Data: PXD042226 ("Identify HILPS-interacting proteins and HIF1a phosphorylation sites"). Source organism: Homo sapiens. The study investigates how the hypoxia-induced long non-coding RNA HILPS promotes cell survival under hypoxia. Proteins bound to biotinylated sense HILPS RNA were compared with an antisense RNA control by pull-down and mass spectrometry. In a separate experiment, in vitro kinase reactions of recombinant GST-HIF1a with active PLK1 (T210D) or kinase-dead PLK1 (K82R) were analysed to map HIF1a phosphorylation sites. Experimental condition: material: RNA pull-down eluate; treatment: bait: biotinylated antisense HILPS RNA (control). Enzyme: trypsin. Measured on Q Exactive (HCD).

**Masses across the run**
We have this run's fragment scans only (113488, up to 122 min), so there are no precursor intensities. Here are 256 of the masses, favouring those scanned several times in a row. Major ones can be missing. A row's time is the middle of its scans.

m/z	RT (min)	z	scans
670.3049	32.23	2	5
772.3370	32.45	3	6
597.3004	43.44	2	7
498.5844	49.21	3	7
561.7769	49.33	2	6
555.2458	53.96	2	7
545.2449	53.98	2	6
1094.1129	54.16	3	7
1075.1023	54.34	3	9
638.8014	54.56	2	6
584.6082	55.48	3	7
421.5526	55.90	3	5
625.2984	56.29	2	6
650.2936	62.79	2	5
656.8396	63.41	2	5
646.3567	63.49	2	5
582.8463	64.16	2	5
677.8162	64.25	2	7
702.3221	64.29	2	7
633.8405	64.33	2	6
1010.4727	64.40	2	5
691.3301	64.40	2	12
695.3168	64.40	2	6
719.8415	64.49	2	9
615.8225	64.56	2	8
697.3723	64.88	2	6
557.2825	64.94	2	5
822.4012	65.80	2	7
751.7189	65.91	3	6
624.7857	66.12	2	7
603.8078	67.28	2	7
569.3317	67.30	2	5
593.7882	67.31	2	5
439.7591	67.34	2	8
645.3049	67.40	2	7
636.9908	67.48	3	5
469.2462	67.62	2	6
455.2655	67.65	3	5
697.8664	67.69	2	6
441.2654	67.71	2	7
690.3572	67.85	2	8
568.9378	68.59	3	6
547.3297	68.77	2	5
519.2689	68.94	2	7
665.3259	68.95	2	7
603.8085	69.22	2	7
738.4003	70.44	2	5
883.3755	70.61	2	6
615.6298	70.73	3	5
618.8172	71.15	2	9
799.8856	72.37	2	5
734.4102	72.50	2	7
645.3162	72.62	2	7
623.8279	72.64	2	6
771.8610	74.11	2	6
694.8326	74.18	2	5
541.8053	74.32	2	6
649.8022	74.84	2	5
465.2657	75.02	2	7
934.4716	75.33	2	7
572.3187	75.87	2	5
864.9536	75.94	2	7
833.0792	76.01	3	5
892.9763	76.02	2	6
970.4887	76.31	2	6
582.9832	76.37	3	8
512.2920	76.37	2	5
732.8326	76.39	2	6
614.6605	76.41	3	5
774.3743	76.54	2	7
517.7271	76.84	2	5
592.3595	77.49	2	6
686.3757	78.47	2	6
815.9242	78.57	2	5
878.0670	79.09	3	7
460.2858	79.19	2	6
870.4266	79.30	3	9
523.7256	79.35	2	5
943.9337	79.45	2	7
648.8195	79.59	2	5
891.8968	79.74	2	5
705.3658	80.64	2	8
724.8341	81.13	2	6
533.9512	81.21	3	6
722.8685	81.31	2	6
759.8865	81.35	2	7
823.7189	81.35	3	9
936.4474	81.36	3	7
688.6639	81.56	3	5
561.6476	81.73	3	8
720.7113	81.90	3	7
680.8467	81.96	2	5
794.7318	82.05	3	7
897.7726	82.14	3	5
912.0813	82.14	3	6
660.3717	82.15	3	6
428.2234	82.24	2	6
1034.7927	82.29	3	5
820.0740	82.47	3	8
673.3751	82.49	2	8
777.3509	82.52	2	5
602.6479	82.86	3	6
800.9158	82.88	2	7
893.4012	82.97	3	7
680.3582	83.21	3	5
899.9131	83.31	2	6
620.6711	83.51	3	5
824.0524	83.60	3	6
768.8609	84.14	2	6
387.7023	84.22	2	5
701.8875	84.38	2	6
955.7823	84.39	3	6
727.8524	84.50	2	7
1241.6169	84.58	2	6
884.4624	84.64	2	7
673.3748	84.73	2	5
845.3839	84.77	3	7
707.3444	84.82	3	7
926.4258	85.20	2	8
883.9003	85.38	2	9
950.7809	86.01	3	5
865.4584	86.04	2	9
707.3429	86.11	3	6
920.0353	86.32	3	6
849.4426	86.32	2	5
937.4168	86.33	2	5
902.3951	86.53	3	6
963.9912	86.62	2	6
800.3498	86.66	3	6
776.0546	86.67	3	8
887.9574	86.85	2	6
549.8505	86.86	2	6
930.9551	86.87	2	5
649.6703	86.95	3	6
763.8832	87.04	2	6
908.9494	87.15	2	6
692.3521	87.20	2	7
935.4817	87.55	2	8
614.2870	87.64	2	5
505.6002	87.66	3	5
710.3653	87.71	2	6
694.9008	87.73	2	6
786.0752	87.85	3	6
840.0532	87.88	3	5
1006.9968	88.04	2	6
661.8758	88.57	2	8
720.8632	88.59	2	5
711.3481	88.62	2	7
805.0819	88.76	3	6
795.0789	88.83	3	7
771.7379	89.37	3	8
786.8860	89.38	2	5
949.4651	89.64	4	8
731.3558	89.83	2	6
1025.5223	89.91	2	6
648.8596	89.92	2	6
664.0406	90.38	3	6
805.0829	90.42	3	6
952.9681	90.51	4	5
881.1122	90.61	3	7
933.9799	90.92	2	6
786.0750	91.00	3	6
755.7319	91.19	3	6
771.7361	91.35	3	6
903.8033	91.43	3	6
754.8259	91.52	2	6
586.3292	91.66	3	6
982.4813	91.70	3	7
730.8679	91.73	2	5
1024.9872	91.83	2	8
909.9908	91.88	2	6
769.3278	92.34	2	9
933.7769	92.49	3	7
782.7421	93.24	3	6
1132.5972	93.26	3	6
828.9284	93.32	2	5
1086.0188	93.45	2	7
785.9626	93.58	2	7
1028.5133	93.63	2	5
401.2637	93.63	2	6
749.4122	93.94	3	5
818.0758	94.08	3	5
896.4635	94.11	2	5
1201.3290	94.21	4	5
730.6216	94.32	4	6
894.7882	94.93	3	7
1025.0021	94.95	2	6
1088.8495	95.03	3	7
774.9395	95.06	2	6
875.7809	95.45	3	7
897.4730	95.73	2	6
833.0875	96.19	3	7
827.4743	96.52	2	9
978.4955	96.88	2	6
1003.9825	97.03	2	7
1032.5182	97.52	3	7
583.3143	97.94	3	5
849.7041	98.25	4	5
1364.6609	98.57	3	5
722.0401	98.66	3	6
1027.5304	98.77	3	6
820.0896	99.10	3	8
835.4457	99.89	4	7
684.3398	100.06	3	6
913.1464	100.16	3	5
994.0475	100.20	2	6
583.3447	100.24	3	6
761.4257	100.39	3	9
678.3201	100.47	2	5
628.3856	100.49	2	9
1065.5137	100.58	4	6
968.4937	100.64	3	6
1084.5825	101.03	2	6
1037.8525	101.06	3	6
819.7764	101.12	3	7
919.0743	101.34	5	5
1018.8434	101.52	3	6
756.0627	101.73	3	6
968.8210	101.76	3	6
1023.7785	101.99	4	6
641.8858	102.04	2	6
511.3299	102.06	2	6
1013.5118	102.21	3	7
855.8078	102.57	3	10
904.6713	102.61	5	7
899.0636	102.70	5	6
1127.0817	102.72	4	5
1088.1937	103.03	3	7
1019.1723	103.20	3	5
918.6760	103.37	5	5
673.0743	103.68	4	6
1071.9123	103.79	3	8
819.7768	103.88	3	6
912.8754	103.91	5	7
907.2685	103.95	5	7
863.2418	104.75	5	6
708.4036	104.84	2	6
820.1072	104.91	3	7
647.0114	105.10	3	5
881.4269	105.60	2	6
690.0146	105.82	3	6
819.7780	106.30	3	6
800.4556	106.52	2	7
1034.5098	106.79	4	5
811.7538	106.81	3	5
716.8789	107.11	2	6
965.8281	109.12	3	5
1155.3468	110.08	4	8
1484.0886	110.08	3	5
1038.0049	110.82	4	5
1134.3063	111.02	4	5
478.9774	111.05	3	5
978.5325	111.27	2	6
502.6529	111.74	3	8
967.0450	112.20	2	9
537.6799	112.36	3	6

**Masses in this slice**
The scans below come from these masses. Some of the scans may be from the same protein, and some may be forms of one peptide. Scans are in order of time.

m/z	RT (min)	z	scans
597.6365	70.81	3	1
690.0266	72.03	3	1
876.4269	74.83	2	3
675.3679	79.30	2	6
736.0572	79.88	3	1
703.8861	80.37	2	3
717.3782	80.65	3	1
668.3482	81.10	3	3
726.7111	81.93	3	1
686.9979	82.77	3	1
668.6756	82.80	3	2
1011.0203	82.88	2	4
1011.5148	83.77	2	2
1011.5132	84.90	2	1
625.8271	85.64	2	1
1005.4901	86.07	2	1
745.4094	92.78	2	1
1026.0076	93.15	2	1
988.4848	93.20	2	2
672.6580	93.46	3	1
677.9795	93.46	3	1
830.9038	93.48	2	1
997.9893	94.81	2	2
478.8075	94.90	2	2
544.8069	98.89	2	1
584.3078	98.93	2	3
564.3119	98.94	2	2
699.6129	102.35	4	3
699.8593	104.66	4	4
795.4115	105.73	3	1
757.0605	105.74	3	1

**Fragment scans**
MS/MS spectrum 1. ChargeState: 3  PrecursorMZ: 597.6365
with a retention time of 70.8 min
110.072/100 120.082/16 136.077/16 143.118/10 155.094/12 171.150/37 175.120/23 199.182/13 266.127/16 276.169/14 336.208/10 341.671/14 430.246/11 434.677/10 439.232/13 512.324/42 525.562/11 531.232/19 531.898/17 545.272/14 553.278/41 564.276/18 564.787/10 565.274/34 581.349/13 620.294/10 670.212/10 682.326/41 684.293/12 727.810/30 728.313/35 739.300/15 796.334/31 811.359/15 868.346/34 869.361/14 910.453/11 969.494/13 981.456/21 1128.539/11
Sequence: HQVAVQFADLHDTPGR (confidence 99%)
Peak labels:
110.072	Imm-H
120.082	Imm-F
175.120	y1
266.127	b2
341.671	y6++
430.246	y4
545.272	y5
564.787	y10++
620.294	y11-NH3++
682.326	y6
910.453	y8
981.456	y9
1128.539	y10

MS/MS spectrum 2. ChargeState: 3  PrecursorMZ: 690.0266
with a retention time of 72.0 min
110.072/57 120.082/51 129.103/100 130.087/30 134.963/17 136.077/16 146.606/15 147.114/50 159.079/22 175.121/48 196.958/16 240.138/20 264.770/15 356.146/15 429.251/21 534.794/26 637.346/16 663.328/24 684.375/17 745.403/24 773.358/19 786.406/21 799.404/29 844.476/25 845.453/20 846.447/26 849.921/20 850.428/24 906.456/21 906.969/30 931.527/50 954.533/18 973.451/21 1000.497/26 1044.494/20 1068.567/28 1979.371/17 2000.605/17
Sequence: KQLTEEDGVHSVIEENIK (confidence 90%)
Peak labels:
110.072	Imm-H
129.103	y1-H2O
130.087	y1-NH3
147.114	y1
240.138	b2-NH3
534.794	y9++
745.403	y6
799.404	y14++
844.476	y7
849.921	y15++
850.428	y15++ isotope
906.456	y16++
931.527	y8
1000.497	b9
1068.567	y9

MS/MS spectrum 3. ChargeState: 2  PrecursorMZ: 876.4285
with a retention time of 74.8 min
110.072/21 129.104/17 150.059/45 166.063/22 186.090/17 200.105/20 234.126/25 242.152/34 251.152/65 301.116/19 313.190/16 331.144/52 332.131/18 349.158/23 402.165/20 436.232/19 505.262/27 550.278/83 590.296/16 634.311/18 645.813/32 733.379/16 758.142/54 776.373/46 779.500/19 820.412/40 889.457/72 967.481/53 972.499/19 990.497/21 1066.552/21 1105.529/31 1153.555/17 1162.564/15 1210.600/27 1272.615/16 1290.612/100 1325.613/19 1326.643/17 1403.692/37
Sequence: IHNANPELTDGQIQAM (confidence 99%)
Peak labels:
110.072	Imm-H
150.059	y1
186.090	NA internal
200.105	QA internal
242.152	QI internal
251.152	b2
301.116	DGQ internal
313.190	IQA internal
331.144	y3-H2O
332.131	y3-NH3
349.158	y3
402.165	TDGQ internal
436.232	b4
550.278	b5
590.296	y5
645.813	b12++
776.373	b7
889.457	b8
972.499	b9-H2O
990.497	b9
1105.529	b10
1162.564	b11
1272.615	b12-H2O
1290.612	b12
1403.692	b13

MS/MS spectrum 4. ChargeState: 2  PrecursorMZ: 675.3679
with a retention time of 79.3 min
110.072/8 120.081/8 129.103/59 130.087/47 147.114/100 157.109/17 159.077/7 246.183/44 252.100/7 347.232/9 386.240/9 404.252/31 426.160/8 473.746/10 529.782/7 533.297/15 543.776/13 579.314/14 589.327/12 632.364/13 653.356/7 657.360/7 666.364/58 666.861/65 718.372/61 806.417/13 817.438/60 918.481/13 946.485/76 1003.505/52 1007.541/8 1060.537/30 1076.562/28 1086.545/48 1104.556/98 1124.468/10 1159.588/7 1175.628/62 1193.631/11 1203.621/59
Sequence: RWFVEVEGTVK (confidence 99%)
Peak labels:
120.081	Imm-F
129.103	y1-H2O
130.087	y1-NH3
147.114	y1
159.077	GT internal
246.183	y2
347.232	y3
386.240	y4-H2O
404.252	y4
473.746	b7++
533.297	y5
543.776	b9-H2O++
589.327	b4
632.364	y6
666.364	p-H2O++
666.861	p-NH3++
718.372	b5
817.438	b6
946.485	b7
1003.505	b8
1007.541	y9
1076.562	a9
1086.545	b9-H2O
1104.556	b9
1175.628	y10-H2O
1193.631	y10
1203.621	b10

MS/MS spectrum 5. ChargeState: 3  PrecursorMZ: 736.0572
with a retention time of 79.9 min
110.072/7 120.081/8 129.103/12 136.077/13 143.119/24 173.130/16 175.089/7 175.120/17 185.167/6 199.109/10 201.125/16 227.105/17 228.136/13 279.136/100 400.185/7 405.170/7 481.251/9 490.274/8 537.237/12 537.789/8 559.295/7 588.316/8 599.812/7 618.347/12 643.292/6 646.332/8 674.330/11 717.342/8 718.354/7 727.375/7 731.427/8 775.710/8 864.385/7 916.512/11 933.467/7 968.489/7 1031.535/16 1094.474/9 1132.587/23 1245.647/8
Sequence: KIH(+57.02)NANPELTDGQIQAMLR (confidence 50%) / KIHNANPE(+57.02)LTDGQIQAMLR (confidence 15%)
Same sequence; the site is what is uncertain.
Peak labels (top candidate):
110.072	Imm-H
175.120	y1
481.251	b8++
490.274	y4
537.789	b9++
588.316	b10++
618.347	y5
674.330	b12++
718.354	b6-NH3
727.375	y13-H2O++
731.427	y6
916.512	y8
1031.535	y9
1132.587	y10
1245.647	y11

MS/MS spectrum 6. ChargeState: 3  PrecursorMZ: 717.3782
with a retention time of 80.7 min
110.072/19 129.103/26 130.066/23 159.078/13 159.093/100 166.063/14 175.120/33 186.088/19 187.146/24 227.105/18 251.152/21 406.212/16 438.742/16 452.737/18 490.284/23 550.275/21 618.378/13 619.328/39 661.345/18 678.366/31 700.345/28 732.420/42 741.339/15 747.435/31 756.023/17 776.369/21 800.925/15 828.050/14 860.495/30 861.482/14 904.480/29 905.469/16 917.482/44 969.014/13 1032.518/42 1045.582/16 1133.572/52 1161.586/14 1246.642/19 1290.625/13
Sequence: KIHNANPELTDGQIQ(+0.98)AMLR (confidence 99%)
Peak labels:
110.072	Imm-H
175.120	y1
186.088	NA internal
227.105	PE internal
251.152	IH internal
452.737	b8++
490.284	y4
619.328	y5
661.345	b6-NH3
678.366	b6
732.420	y6
904.480	b8
917.482	y8
1032.518	y9
1133.572	y10
1246.642	y11
1290.625	b12

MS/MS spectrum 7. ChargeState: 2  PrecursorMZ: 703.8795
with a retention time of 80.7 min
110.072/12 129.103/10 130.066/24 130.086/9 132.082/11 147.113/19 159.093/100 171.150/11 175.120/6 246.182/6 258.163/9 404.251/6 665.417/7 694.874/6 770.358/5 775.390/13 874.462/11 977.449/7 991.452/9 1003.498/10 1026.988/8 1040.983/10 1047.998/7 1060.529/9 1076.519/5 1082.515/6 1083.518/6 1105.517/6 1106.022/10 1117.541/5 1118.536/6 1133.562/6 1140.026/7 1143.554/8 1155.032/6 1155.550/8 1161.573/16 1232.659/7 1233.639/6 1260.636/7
Relative to scan 4, this peptide measures about 57.02 Da heavier. The peaks in common include that scan's y1, y2 and y4. Shifted by that mass: that scan's b5 to 775.390, b6 to 874.462, b7 to 1003.498, b8 to 1060.529, b9 to 1161.573.
Sequence: RWFVE(+57.02)VEGTVK (confidence 50%) / (+57.02)-RWFVEVEGTVK (confidence 10%)
Same sequence; the site is what is uncertain.
Peak labels (top candidate):
129.103	y1-H2O
130.086	y1-NH3
147.113	y1
159.093	Imm-W
246.182	y2
404.251	y4
694.874	p-H2O++
775.390	b5
874.462	b6
1003.498	b7
1060.529	b8
1143.554	b9-H2O
1161.573	b9
1260.636	b10

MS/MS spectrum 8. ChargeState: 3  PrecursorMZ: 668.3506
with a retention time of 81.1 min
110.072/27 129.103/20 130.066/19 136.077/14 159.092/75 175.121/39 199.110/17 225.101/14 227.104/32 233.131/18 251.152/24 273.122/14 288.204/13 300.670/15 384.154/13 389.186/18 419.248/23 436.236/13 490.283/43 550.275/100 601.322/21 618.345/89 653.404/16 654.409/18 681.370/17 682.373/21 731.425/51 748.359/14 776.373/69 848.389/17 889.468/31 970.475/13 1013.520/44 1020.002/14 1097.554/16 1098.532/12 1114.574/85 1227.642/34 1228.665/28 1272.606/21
Compared with scan 3, the neutral mass is about 251.19 Da heavier. Recurring here: scan 3's b2, b4, b5, b7 and b8.
Sequence: IHNANPELTD(-18.01)GQIQAMLR (confidence 85%)
Peak labels:
110.072	Imm-H
175.121	y1
199.110	PE-CO internal
227.104	PE internal
251.152	b2
288.204	y2
384.154	TD(-18.01)GQ internal
419.248	y3
436.236	b4
490.283	y4
550.275	b5
601.322	y5-NH3
618.345	y5
731.425	y6
748.359	b14-H2O++
776.373	b7
889.468	b8
1013.520	y9
1097.554	y10-NH3
1114.574	y10
1227.642	y11
1272.606	b12

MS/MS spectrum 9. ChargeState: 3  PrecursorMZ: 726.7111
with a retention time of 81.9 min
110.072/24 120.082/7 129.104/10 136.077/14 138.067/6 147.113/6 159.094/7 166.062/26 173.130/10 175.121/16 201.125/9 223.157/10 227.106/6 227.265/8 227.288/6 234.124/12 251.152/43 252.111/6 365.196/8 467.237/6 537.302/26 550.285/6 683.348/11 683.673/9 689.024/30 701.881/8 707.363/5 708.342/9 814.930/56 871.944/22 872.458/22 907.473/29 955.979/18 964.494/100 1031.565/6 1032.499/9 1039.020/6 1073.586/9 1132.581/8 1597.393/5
Sequence: IHNANPELTDGQIQ(+0.98)AMLRR (confidence 45%) / IHNANPELTDGQ(+0.98)IQAMLRR (confidence 40%)
Same sequence; the site is what is uncertain.
Peak labels (top candidate):
110.072	Imm-H
175.121	y1
223.157	a2
227.106	PE internal
251.152	b2
252.111	HN internal
365.196	b3
537.302	y9++
701.881	y12++
814.930	y14++
871.944	y15++
907.473	y16++
955.979	y17-NH3++
964.494	y17++
1073.586	y9

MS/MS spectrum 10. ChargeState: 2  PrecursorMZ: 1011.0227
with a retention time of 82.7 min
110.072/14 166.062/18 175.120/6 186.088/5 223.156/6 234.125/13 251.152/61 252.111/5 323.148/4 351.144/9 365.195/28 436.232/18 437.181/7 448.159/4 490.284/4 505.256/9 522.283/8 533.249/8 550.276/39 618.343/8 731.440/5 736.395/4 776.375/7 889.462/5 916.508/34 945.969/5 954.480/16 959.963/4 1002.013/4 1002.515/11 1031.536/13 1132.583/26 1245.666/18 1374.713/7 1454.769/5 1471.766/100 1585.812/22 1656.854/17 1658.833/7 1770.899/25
Compared with scan 8, the neutral mass is about 18.00 Da heavier. The peaks in common include that scan's b2, b4, b5, b7, b8, y1, y4 and y5. Moved by the same mass: scan 8's y9 to 1031.536, y10 to 1132.583, y11 to 1245.666.
Sequence: IHNANPELTDGQIQAMLR (confidence 99%)
Peak labels:
110.072	Imm-H
175.120	y1
186.088	NA internal
223.156	a2
251.152	b2
252.111	HN internal
323.148	HNA internal
365.195	b3
436.232	b4
490.284	y4
522.283	a5
533.249	b5-NH3
550.276	b5
618.343	y5
776.375	b7
889.462	b8
916.508	y8
945.969	y17-NH3++
954.480	y17++
1002.013	p-H2O++
1002.515	p-NH3++
1031.536	y9
1132.583	y10
1245.666	y11
1374.713	y12
1471.766	y13
1585.812	y14
1656.854	y15
1770.899	y16

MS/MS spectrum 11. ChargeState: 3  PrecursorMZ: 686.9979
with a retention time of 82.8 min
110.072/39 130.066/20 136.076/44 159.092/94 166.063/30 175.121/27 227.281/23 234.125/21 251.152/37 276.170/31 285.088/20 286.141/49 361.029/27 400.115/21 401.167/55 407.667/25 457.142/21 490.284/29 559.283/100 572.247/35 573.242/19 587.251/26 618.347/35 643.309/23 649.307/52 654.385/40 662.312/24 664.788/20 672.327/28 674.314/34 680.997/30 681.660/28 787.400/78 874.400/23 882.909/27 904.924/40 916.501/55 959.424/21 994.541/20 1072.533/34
Sequence: IHNANPELTDGQIQAMLR, carrying a calcium ion in place of two protons (+37.947 Da) at an undetermined site (confidence 40%)
Peak labels:
110.072	Imm-H
175.121	y1
251.152	b2
407.667	b7++
490.284	y4
572.247	b10++
618.347	y5
649.307	y17+++
664.788	b12++
680.997	p-H2O+++
904.924	y16++
916.501	y8

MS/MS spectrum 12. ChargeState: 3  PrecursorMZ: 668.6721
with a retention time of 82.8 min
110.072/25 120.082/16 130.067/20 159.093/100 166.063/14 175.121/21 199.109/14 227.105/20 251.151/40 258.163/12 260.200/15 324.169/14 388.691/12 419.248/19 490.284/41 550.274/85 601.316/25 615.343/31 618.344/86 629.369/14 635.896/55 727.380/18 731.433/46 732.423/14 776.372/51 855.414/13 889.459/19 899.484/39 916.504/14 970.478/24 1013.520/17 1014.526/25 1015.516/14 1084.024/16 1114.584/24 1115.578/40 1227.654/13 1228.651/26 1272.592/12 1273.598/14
Relative to scan 10, the neutral mass is about 17.04 Da lighter. Recurring here: scan 10's b2, b5, b7, b8, y1, y4 and y5. Shifted by that mass: that scan's y8 to 899.484, y11 to 1228.651.
Sequence: IHNANPELTDGQ(-17.03)IQAMLR (confidence 75%)
Peak labels:
110.072	Imm-H
175.121	y1
199.109	PE-CO internal
227.105	PE internal
251.151	b2
324.169	b6++
388.691	b7++
419.248	y3
490.284	y4
550.274	b5
601.316	y5-NH3
618.344	y5
731.433	y6
776.372	b7
889.459	b8
899.484	y8
1014.526	y9
1115.578	y10
1228.651	y11
1273.598	b12

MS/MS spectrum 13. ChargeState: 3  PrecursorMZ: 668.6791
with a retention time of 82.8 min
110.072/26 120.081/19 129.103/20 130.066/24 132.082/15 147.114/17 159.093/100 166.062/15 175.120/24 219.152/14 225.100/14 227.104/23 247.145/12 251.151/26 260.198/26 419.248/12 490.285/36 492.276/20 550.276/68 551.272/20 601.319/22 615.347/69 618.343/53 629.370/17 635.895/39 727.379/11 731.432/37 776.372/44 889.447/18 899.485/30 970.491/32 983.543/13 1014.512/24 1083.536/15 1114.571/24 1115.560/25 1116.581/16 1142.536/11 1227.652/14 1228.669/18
Sequence: IHNANPELTDGQ(-17.03)IQAMLR (confidence 40%)
Peak labels:
110.072	Imm-H
175.120	y1
227.104	PE internal
251.151	b2
419.248	y3
490.285	y4
550.276	b5
601.319	y5-NH3
618.343	y5
731.432	y6
776.372	b7
889.447	b8
899.485	y8
1014.512	y9
1115.560	y10

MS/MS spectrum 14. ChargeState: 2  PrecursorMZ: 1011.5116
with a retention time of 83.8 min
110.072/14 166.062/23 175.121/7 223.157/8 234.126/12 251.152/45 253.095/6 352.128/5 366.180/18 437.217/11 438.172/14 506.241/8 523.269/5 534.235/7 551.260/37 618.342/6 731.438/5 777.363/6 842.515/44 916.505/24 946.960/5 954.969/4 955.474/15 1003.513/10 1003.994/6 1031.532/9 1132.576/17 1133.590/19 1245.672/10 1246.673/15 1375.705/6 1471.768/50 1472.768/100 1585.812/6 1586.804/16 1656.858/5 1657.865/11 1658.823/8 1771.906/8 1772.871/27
Against scan 10, the neutral mass is about 0.98 Da heavier. Shared peaks include scan 10's y5, y8, y9, y10, y11, y13, y14 and y15. Moved by the same mass, divided by the ion's charge: that scan's b3 to 366.180, b4 to 437.217, b5 to 551.260, b7 to 777.363, y17++ to 954.969.
Sequence: IHN(+0.98)ANPELTDGQIQAMLR (confidence 99%)
Peak labels:
110.072	Imm-H
175.121	y1
223.157	a2
251.152	b2
253.095	HN(+0.98) internal
366.180	b3
437.217	b4
438.172	HN(+0.98)AN internal
523.269	a5
534.235	b5-NH3
551.260	b5
618.342	y5
777.363	b7
916.505	y8
954.969	y17++
1031.532	y9
1132.576	y10
1245.672	y11
1246.673	y11 isotope
1471.768	y13
1585.812	y14
1656.858	y15

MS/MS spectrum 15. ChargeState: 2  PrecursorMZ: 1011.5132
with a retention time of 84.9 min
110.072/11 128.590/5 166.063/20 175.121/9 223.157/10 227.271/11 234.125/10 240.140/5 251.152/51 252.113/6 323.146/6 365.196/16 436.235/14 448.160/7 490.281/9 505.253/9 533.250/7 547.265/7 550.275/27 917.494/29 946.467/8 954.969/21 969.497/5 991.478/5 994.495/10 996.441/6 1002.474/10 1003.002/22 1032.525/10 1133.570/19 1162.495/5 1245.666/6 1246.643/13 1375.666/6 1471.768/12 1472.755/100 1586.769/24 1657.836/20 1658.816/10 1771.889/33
The same precursor as scan 14. A modification may sit on another residue here, which would move the fragments between the two sites. The peaks in common include scan 14's b2, y1 and y17++.
Sequence: IHNANPELTDGQIQ(+0.98)AMLR (confidence 55%) / IHNANPELTDGQ(+0.98)IQAMLR (confidence 45%)
Same sequence; the site is what is uncertain.
Peak labels (top candidate):
110.072	Imm-H
175.121	y1
223.157	a2
251.152	b2
252.113	HN internal
323.146	HNA internal
365.196	b3
436.235	b4
490.281	y4
533.250	b5-NH3
550.275	b5
917.494	y8
946.467	y17-NH3++
954.969	y17++
1003.002	p-NH3++
1032.525	y9
1133.570	y10
1246.643	y11
1472.755	y13
1586.769	y14
1657.836	y15
1771.889	y16

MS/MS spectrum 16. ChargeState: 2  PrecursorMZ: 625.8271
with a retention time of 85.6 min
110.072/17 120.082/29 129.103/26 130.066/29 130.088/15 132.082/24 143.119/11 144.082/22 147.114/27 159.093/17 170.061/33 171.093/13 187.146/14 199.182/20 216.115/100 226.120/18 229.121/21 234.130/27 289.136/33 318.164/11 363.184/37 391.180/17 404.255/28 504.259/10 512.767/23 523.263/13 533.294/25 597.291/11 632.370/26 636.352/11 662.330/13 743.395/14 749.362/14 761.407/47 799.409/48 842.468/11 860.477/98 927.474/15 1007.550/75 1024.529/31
Against scan 4, the neutral mass is about 99.08 Da lighter. Recurring here: that scan's y1, y4, y5, y6 and y9.
Sequence: (+57.02)-WFVEVEGTVK (confidence 85%)
Peak labels:
120.082	Imm-F
129.103	y1-H2O
130.088	y1-NH3
147.114	y1
159.093	Imm-W
216.115	a1
229.121	VE internal
363.184	a2
391.180	b2
404.255	y4
533.294	y5
632.370	y6
743.395	y7-H2O
761.407	y7
842.468	y8-H2O
860.477	y8
1007.550	y9

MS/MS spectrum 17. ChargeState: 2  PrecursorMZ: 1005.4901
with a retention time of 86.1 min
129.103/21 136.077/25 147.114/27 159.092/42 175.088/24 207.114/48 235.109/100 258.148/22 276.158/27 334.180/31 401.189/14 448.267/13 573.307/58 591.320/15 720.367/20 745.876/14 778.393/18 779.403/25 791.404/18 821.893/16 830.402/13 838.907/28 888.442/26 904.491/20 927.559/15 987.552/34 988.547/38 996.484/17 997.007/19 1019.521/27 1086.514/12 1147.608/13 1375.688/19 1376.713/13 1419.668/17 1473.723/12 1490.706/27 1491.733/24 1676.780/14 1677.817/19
Sequence: AYVWDNNKDLAEW(+15.99)LEK (confidence 75%)
Peak labels:
129.103	y1-H2O
136.077	Imm-Y
147.114	y1
159.092	Imm-W
207.114	a2
235.109	b2
258.148	y2-H2O
276.158	y2
334.180	b3
401.189	VWD internal
573.307	y4-H2O
591.320	y4
720.367	y5
745.876	y12++
791.404	y6
830.402	y13-NH3++
838.907	y13++
888.442	y14++
904.491	y7
996.484	p-H2O++
1019.521	y8
1147.608	y9
1375.688	y11
1419.668	b12
1473.723	y12-NH3
1490.706	y12
1676.780	y13

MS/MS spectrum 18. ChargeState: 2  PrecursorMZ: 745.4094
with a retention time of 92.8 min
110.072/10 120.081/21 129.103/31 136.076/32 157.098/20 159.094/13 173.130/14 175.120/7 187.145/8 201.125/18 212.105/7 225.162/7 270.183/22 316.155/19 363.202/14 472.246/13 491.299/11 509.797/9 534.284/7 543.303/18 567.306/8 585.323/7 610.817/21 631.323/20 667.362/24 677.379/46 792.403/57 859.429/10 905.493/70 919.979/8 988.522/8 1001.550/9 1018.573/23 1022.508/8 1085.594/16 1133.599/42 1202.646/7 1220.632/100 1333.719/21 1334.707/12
Sequence: GVISDILDWKTSR (confidence 99%)
Peak labels:
129.103	a2
157.098	b2
159.094	Imm-W
173.130	IS-CO internal
175.120	y1
201.125	IS internal
270.183	b3
316.155	ISD internal
363.202	y3
472.246	b5
491.299	y4
509.797	y8++
567.306	y9++
585.323	b6
610.817	y10++
667.362	y11++
677.379	y5
792.403	y6
905.493	y7
1001.550	y8-NH3
1018.573	y8
1133.599	y9
1220.632	y10
1333.719	y11

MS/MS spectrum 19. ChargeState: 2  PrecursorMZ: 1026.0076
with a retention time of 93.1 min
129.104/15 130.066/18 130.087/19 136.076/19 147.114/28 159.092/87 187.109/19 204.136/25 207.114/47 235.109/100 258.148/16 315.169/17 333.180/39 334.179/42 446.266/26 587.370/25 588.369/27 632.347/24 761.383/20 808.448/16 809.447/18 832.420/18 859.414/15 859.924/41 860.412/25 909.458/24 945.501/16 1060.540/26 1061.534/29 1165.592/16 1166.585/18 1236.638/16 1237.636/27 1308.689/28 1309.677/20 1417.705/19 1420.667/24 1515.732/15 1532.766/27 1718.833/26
Sequence: AYVWDNNKDLAEWLE(+57.02)K (confidence 70%)
Peak labels:
129.104	y1-H2O
130.087	y1-NH3
136.076	Imm-Y
147.114	y1
159.092	Imm-W
207.114	a2
235.109	b2
315.169	y2-H2O
333.180	y2
334.179	b3
446.266	y3
632.347	y4
761.383	y5
832.420	y6
859.414	y13++
859.924	b14++
945.501	y7
1060.540	y8
1061.534	y8 isotope
1718.833	b14

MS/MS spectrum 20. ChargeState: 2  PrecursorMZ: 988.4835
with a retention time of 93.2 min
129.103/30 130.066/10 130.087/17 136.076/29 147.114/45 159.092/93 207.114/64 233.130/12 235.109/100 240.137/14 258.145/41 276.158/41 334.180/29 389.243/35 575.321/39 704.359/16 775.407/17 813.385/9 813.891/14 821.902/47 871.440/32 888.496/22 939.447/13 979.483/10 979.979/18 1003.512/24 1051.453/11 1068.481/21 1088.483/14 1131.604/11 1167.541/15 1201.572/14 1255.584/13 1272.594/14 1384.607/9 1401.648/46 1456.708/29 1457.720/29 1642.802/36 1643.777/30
Sequence: AYVWD(-18.01)NNKDLAEWLEK (confidence 85%)
Peak labels:
129.103	y1-H2O
130.087	y1-NH3
136.076	Imm-Y
147.114	y1
159.092	Imm-W
207.114	a2
235.109	b2
258.145	y2-H2O
276.158	y2
334.180	b3
389.243	y3
575.321	y4
704.359	y5
775.407	y6
813.385	y13-NH3++
813.891	y13-NH3++ isotope
821.902	y13++
871.440	y14++
888.496	y7
979.483	p-H2O++
979.979	p-NH3++
1003.512	y8
1088.483	b9
1131.604	y9
1201.572	b10
1255.584	b11-NH3
1272.594	b11
1384.607	b12-NH3
1401.648	b12
1456.708	y12
1457.720	y12 isotope
1642.802	y13

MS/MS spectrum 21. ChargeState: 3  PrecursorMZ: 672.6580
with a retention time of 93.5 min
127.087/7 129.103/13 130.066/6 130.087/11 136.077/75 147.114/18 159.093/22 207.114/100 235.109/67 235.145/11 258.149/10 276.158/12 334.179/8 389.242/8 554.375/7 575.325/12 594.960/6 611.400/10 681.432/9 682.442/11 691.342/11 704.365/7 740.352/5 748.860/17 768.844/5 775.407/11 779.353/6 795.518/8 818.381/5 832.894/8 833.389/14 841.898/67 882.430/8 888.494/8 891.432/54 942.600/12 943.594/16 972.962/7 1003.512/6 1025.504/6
Against scan 20, this peptide measures about 40.00 Da heavier. Shared peaks include that scan's b3, y1, y2, y3, y4, y5, y6 and y7. Moved by the same mass, divided by the ion's charge: scan 20's y13++ to 841.898, y14++ to 891.432.
Sequence: AYVWDNNKDLAEWLEK with a sodium ion in place of a proton (+21.982 Da); the site is not settled (confidence 90%)
Peak labels:
129.103	y1-H2O
130.066	y2-NH3++
130.087	y1-NH3
136.077	Imm-Y
147.114	y1
159.093	Imm-W
207.114	a2
235.109	b2
258.149	y2-H2O
276.158	y2
334.179	b3
389.242	y3
575.325	y4
691.342	y11++
704.365	y5
740.352	y12-NH3++
748.860	y12++
775.407	y6
832.894	y13-H2O++
833.389	y13-NH3++
841.898	y13++
882.430	y14-H2O++
888.494	y7
891.432	y14++
972.962	y15++
1025.504	y8

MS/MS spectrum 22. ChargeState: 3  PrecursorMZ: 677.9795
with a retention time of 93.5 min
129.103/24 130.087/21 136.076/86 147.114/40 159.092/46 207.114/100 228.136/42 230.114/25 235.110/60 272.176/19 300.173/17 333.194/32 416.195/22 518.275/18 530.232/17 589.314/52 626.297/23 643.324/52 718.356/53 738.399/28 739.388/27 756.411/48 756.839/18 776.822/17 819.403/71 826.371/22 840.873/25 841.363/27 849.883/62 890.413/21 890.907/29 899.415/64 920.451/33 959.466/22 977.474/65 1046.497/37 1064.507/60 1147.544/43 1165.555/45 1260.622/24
Sequence: AYVWDNNKDLAEWLEK plus a calcium ion in place of two protons (+37.947 Da), site not determined (confidence 40%)
Peak labels:
129.103	y1-H2O
130.087	y1-NH3
136.076	Imm-Y
147.114	y1
159.092	Imm-W
207.114	a2
235.110	b2
756.839	y12++
840.873	y13-H2O++
841.363	y13-NH3++
849.883	y13++
890.413	y14-H2O++
890.907	y14-NH3++
899.415	y14++

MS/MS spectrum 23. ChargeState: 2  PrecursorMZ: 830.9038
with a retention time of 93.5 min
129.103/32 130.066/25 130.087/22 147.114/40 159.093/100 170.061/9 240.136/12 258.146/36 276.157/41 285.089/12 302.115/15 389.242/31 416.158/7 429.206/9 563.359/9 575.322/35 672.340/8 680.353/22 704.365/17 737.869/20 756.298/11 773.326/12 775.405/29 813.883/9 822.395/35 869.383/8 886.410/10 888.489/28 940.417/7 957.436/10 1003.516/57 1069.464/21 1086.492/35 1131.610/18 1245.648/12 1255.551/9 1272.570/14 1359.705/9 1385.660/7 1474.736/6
Relative to scan 20, this peptide measures about 315.16 Da lighter. The peaks in common include scan 20's y2, y3, y4, y5, y6, y7, y8 and y9. Shifted by that mass: that scan's b9 to 773.326 (b6 here), b10 to 886.410 (b7 here), b12 to 1086.492 (b9 here).
Sequence: WDNNKDLAEWLEK (confidence 99%)
Peak labels:
129.103	y1-H2O
130.087	y1-NH3
147.114	y1
159.093	Imm-W
258.146	y2-H2O
276.157	y2
302.115	b2
389.242	y3
416.158	b3
575.322	y4
680.353	y11++
704.365	y5
737.869	y12++
756.298	b6-NH3
773.326	b6
775.405	y6
822.395	p-NH3++
869.383	b7-NH3
886.410	b7
888.489	y7
940.417	b8-NH3
1003.516	y8
1069.464	b9-NH3
1086.492	b9
1131.610	y9
1245.648	y10
1255.551	b10-NH3
1272.570	b10
1359.705	y11
1385.660	b11
1474.736	y12

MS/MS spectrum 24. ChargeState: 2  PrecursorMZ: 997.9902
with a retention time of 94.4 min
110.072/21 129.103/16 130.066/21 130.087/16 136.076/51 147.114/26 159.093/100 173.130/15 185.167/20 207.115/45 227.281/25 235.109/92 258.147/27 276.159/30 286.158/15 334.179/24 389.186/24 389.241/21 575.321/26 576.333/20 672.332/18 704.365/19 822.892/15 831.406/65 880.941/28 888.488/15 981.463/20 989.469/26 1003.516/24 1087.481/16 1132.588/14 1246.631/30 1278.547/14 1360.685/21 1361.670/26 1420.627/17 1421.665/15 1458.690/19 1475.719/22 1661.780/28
Compared with scan 20, this peptide measures about 19.01 Da heavier. Shared peaks include that scan's b3, y1, y2, y3, y4, y5, y7 and y8. Shifted by that mass, divided by the ion's charge: scan 20's y12 to 1475.719, y13 to 1661.780, y13++ to 831.406, y14++ to 880.941.
Sequence: AYVWDNN(+0.98)KDLAEWLEK (confidence 85%) / AYVWDN(+0.98)NKDLAEWLEK (confidence 10%)
Same sequence; the site is what is uncertain.
Peak labels (top candidate):
129.103	y1-H2O
130.087	y1-NH3
136.076	Imm-Y
147.114	y1
159.093	Imm-W
207.115	a2
235.109	b2
258.147	y2-H2O
276.159	y2
286.158	VW internal
334.179	b3
389.241	y3
575.321	y4
672.332	y11-NH3++
704.365	y5
822.892	y13-NH3++
831.406	y13++
880.941	y14++
888.488	y7
989.469	p-NH3++
1003.516	y8
1246.631	y10
1360.685	y11
1420.627	b12
1458.690	y12-NH3
1475.719	y12
1661.780	y13

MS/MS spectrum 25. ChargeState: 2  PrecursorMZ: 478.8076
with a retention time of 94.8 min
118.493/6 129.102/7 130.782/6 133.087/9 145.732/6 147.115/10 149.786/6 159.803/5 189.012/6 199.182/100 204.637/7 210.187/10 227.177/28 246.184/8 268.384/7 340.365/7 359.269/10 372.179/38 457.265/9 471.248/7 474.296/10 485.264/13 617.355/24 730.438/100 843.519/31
Sequence: LLLE(+14.02)DLVK (confidence 85%)
Peak labels:
129.102	y1-H2O
147.115	y1
199.182	a2
227.177	b2
246.184	y2
359.269	y3
372.179	LE(+14.02)D internal
457.265	y4-NH3
471.248	E(+14.02)DLV internal
474.296	y4
485.264	LLE(+14.02)D internal
617.355	y5
730.438	y6
843.519	y7

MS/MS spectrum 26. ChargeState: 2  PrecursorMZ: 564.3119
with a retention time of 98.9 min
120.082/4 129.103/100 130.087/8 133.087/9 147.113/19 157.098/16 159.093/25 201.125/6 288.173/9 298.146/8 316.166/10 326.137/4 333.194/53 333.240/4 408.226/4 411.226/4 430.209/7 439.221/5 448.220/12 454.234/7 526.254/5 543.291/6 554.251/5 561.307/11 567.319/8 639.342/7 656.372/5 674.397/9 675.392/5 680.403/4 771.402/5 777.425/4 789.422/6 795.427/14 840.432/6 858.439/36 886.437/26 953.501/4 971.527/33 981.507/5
Relative to scan 18, this peptide measures about 362.19 Da lighter. Shared peaks include that scan's b2. Shifted by that mass: that scan's y9 to 771.402 (y6 here), y10 to 858.439 (y7 here), y11 to 971.527 (y8 here).
Sequence: GVISD(-18.01)ILDWK (confidence 60%) / GVIS(-18.01)DILDWK (confidence 30%)
Same sequence; the site is what is uncertain.
Peak labels (top candidate):
129.103	a2
130.087	y1-NH3
147.113	y1
157.098	b2
159.093	Imm-W
201.125	IS internal
316.166	y2-NH3
333.194	y2
411.226	ISD(-18.01)I internal
430.209	y3-H2O
439.221	D(-18.01)ILD internal
448.220	y3
454.234	b5
543.291	y4-H2O
561.307	y4
567.319	b6
656.372	y5-H2O
674.397	y5
680.403	b7
771.402	y6
777.425	b8-H2O
795.427	b8
840.432	y7-H2O
858.439	y7
953.501	y8-H2O
971.527	y8
981.507	b9

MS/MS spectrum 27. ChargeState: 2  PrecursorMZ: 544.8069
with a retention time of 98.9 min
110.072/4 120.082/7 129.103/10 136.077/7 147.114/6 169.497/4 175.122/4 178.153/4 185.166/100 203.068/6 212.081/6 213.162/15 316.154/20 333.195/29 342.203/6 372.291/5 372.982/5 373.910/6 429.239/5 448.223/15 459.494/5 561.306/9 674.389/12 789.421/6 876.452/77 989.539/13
Sequence: VISDILDWK (confidence 99%)
Peak labels:
129.103	y1-H2O
147.114	y1
185.166	a2
203.068	SD internal
213.162	b2
316.154	ISD internal
333.195	y2
342.203	DIL internal
429.239	ISDI internal
448.223	y3
561.306	y4
674.389	y5
789.421	y6
876.452	y7
989.539	y8

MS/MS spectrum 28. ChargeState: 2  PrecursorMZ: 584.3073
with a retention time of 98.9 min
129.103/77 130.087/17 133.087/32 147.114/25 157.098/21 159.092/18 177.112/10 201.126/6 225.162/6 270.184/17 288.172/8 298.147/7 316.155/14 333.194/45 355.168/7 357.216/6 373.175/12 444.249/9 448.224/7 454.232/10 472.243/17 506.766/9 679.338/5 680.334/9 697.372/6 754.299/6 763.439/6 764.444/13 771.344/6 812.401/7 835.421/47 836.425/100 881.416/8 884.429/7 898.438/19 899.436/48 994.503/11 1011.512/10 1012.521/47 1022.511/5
Against scan 27, this peptide measures about 79.00 Da heavier. Recurring here: that scan's y1, y2 and y3.
Sequence: GVISDILDWK plus a sodium ion in place of a proton (+21.982 Da), site not determined (confidence 90%)
Peak labels:
129.103	a2
130.087	y1-NH3
147.114	y1
157.098	b2
159.092	Imm-W
201.126	IS internal
270.184	b3
333.194	y2
357.216	b4
448.224	y3
835.421	b8
881.416	y7-NH3
898.438	y7
994.503	y8-NH3
1011.512	y8

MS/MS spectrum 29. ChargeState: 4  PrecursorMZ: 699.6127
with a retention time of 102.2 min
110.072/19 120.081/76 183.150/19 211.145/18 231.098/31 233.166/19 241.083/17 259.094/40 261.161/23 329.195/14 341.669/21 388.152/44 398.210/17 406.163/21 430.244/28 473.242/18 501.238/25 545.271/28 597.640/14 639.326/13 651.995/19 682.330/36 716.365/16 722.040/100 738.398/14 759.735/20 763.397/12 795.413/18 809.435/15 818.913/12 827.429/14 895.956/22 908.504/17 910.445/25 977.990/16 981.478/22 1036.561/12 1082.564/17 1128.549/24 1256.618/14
Relative to scan 1, this peptide measures about 1004.53 Da heavier. The peaks in common include scan 1's y4, y5, y6, y6++, y8, y9 and y10.
Sequence: EEFLIPIYHQVAVQFADLHDTPGR (confidence 99%)
Peak labels:
110.072	Imm-H
120.081	Imm-F
183.150	IP-CO internal
211.145	IP internal
231.098	a2
233.166	FL-CO internal
241.083	b2-H2O
259.094	b2
261.161	FL internal
329.195	y3
341.669	y6++
388.152	b3-H2O
398.210	y7++
406.163	b3
430.244	y4
501.238	b4-H2O
545.271	y5
597.640	y16+++
639.326	PIYHQ internal
651.995	y17+++
682.330	y6
722.040	y19+++
738.398	PIYHQV internal
759.735	y20+++
763.397	y14++
795.413	y7
818.913	y15-NH3++
827.429	y15++
895.956	y16++
910.445	y8
981.478	y9
1082.564	y19++
1128.549	y10
1256.618	y11

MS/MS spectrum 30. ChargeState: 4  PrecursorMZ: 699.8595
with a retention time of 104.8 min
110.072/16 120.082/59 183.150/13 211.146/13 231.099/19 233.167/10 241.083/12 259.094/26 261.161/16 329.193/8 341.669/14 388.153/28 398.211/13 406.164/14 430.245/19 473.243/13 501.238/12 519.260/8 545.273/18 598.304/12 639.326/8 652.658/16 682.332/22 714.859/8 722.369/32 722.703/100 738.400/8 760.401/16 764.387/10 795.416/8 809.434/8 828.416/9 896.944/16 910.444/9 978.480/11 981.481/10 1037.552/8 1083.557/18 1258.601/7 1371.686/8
Sequence: EEFLIPIYHQVAVQFADLHDTPGR isolated at M+1 (confidence 30%) / EEFLIPIYHQVAVQ(+0.98)FADLHDTPGR (confidence 25%) / EEFLIPIYHQ(+0.98)VAVQFADLHDTPGR (confidence 25%)
Peak labels (top candidate):
110.072	Imm-H
120.082	Imm-F
183.150	IP-CO internal
211.146	IP internal
231.099	a2
233.167	FL-CO internal
241.083	b2-H2O
259.094	b2
261.161	FL internal
329.193	y3
341.669	y6++
388.153	b3-H2O
398.211	y7++
406.164	b3
430.245	y4
501.238	b4-H2O
545.273	y5
639.326	PIYHQ internal
682.332	y6
738.400	PIYHQV internal
795.416	y7
910.444	y8
981.481	y9

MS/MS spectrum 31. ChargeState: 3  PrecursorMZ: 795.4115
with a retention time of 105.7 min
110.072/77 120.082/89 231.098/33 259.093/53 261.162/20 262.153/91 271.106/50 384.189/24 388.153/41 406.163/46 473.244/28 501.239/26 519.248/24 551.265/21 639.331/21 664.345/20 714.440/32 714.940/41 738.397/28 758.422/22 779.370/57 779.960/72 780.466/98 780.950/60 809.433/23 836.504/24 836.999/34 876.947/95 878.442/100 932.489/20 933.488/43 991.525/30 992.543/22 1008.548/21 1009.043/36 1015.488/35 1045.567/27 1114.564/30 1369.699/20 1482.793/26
Against scan 29, this peptide measures about 411.21 Da lighter. Recurring here: scan 29's b2 and b3. Moved by the same mass, divided by the ion's charge: scan 29's y19++ to 876.947 (y15++ here).
Sequence: EEFLIPIYHQVAVQFADLHD (confidence 90%)
Peak labels:
110.072	Imm-H
120.082	Imm-F
231.098	a2
259.093	b2
261.162	FL internal
271.106	y2
384.189	y3
388.153	b3-H2O
406.163	b3
501.239	b4-H2O
519.248	b4
639.331	PIYHQ internal
738.397	PIYHQV internal
876.947	y15++
933.488	y16++
1015.488	y9
1114.564	y10

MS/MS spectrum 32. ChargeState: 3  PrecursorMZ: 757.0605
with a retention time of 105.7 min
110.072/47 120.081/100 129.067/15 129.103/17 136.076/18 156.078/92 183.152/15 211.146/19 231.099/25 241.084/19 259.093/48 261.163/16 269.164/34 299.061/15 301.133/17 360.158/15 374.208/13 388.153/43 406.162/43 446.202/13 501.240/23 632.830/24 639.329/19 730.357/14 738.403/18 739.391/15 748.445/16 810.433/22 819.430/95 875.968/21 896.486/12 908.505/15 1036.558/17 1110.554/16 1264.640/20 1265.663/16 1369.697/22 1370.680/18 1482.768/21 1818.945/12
Relative to scan 31, this peptide measures about 115.05 Da lighter. Shared peaks include scan 31's b2 and b3. Shifted by that mass, divided by the ion's charge: scan 31's y15++ to 819.430 (y14++ here), y16++ to 875.968 (y15++ here).
Sequence: EEFLIPIYHQVAVQFADLH (confidence 99%)
Peak labels:
110.072	Imm-H
120.081	Imm-F
136.076	Imm-Y
156.078	y1
183.152	IP-CO internal
211.146	IP internal
231.099	a2
241.084	b2-H2O
259.093	b2
261.163	FL internal
269.164	y2
301.133	YH internal
374.208	PIY internal
388.153	b3-H2O
406.162	b3
501.240	b4-H2O
632.830	y11++
639.329	PIYHQ internal
730.357	y6
810.433	y14-H2O++
819.430	y14++
875.968	y15++
1110.554	y10-NH3
1264.640	y11
1369.697	b11

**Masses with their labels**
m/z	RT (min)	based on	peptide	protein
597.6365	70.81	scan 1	HQVAVQFADLHDTPGR	ACACA
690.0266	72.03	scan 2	KQLTEEDGVHSVIEENIK	ACACA
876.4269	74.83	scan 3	IHNANPELTDGQIQAM	ACACA
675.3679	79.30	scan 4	RWFVEVEGTVK	ACACA
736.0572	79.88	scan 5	KIH(+57.02)NANPELTDGQIQAMLR (only a guess)	ACACA, if the peptide is right
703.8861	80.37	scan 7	RWFVE(+57.02)VEGTVK (uncertain)	ACACA, if the peptide is right
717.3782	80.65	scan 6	KIHNANPELTDGQIQ(+0.98)AMLR	ACACA
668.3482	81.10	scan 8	IHNANPELTD(-18.01)GQIQAMLR	ACACA
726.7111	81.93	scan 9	IHNANPELTDGQIQ(+0.98)AMLRR (site uncertain)	ACACA
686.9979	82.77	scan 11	IHNANPELTDGQIQAMLR with a calcium ion in place of two protons (+37.947 Da); the site is not settled (only a guess)	ACACA, if the peptide is right
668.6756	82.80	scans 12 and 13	IHNANPELTDGQ(-17.03)IQAMLR (uncertain)	ACACA, if the peptide is right
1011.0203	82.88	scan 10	IHNANPELTDGQIQAMLR	ACACA
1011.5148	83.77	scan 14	IHN(+0.98)ANPELTDGQIQAMLR	ACACA
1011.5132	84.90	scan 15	IHNANPELTDGQIQ(+0.98)AMLR (site uncertain)	ACACA
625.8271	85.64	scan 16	(+57.02)-WFVEVEGTVK	ACACA
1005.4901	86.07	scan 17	AYVWDNNKDLAEW(+15.99)LEK (uncertain)	ACACA, if the peptide is right
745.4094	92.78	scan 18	GVISDILDWKTSR	ACACA
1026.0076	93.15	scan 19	AYVWDNNKDLAEWLE(+57.02)K (uncertain)	ACACA, if the peptide is right
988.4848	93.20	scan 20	AYVWD(-18.01)NNKDLAEWLEK	ACACA
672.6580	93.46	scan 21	AYVWDNNKDLAEWLEK plus a sodium ion in place of a proton (+21.982 Da), site not determined	ACACA
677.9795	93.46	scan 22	AYVWDNNKDLAEWLEK with a calcium ion in place of two protons (+37.947 Da); the site is not settled (only a guess)	ACACA, if the peptide is right
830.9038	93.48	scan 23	WDNNKDLAEWLEK	ACACA
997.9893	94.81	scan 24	AYVWDNN(+0.98)KDLAEWLEK (site uncertain)	ACACA
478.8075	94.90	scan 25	LLLE(+14.02)DLVK	ACACA
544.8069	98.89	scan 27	VISDILDWK	ACACA
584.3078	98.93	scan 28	GVISDILDWK and a sodium ion in place of a proton (+21.982 Da), position not fixed by the fragments	ACACA
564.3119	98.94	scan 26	GVISD(-18.01)ILDWK (site uncertain)	ACACA
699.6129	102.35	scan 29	EEFLIPIYHQVAVQFADLHDTPGR	ACACA
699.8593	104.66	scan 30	EEFLIPIYHQVAVQFADLHDTPGR isolated at M+1 (modification uncertain)	ACACA
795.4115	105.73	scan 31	EEFLIPIYHQVAVQFADLHD	ACACA
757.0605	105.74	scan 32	EEFLIPIYHQVAVQFADLH	ACACA

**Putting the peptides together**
- Scans 1, 2, 3, 4, 6, 8, 9, 10, 14, 15, 16, 18, 20, 21, 23, 24, 25, 26, 27, 28, 29, 30, 31 and 32: 17 peptides of Acetyl-CoA carboxylase 1 (ACACA, Q13085). These scans cover residues 2172-2195, 2200-2212, 2222-2229 and 2231-2293 of its 2346 residues. Scans 5, 7, 11, 12, 13, 17, 19 and 22 may belong here too.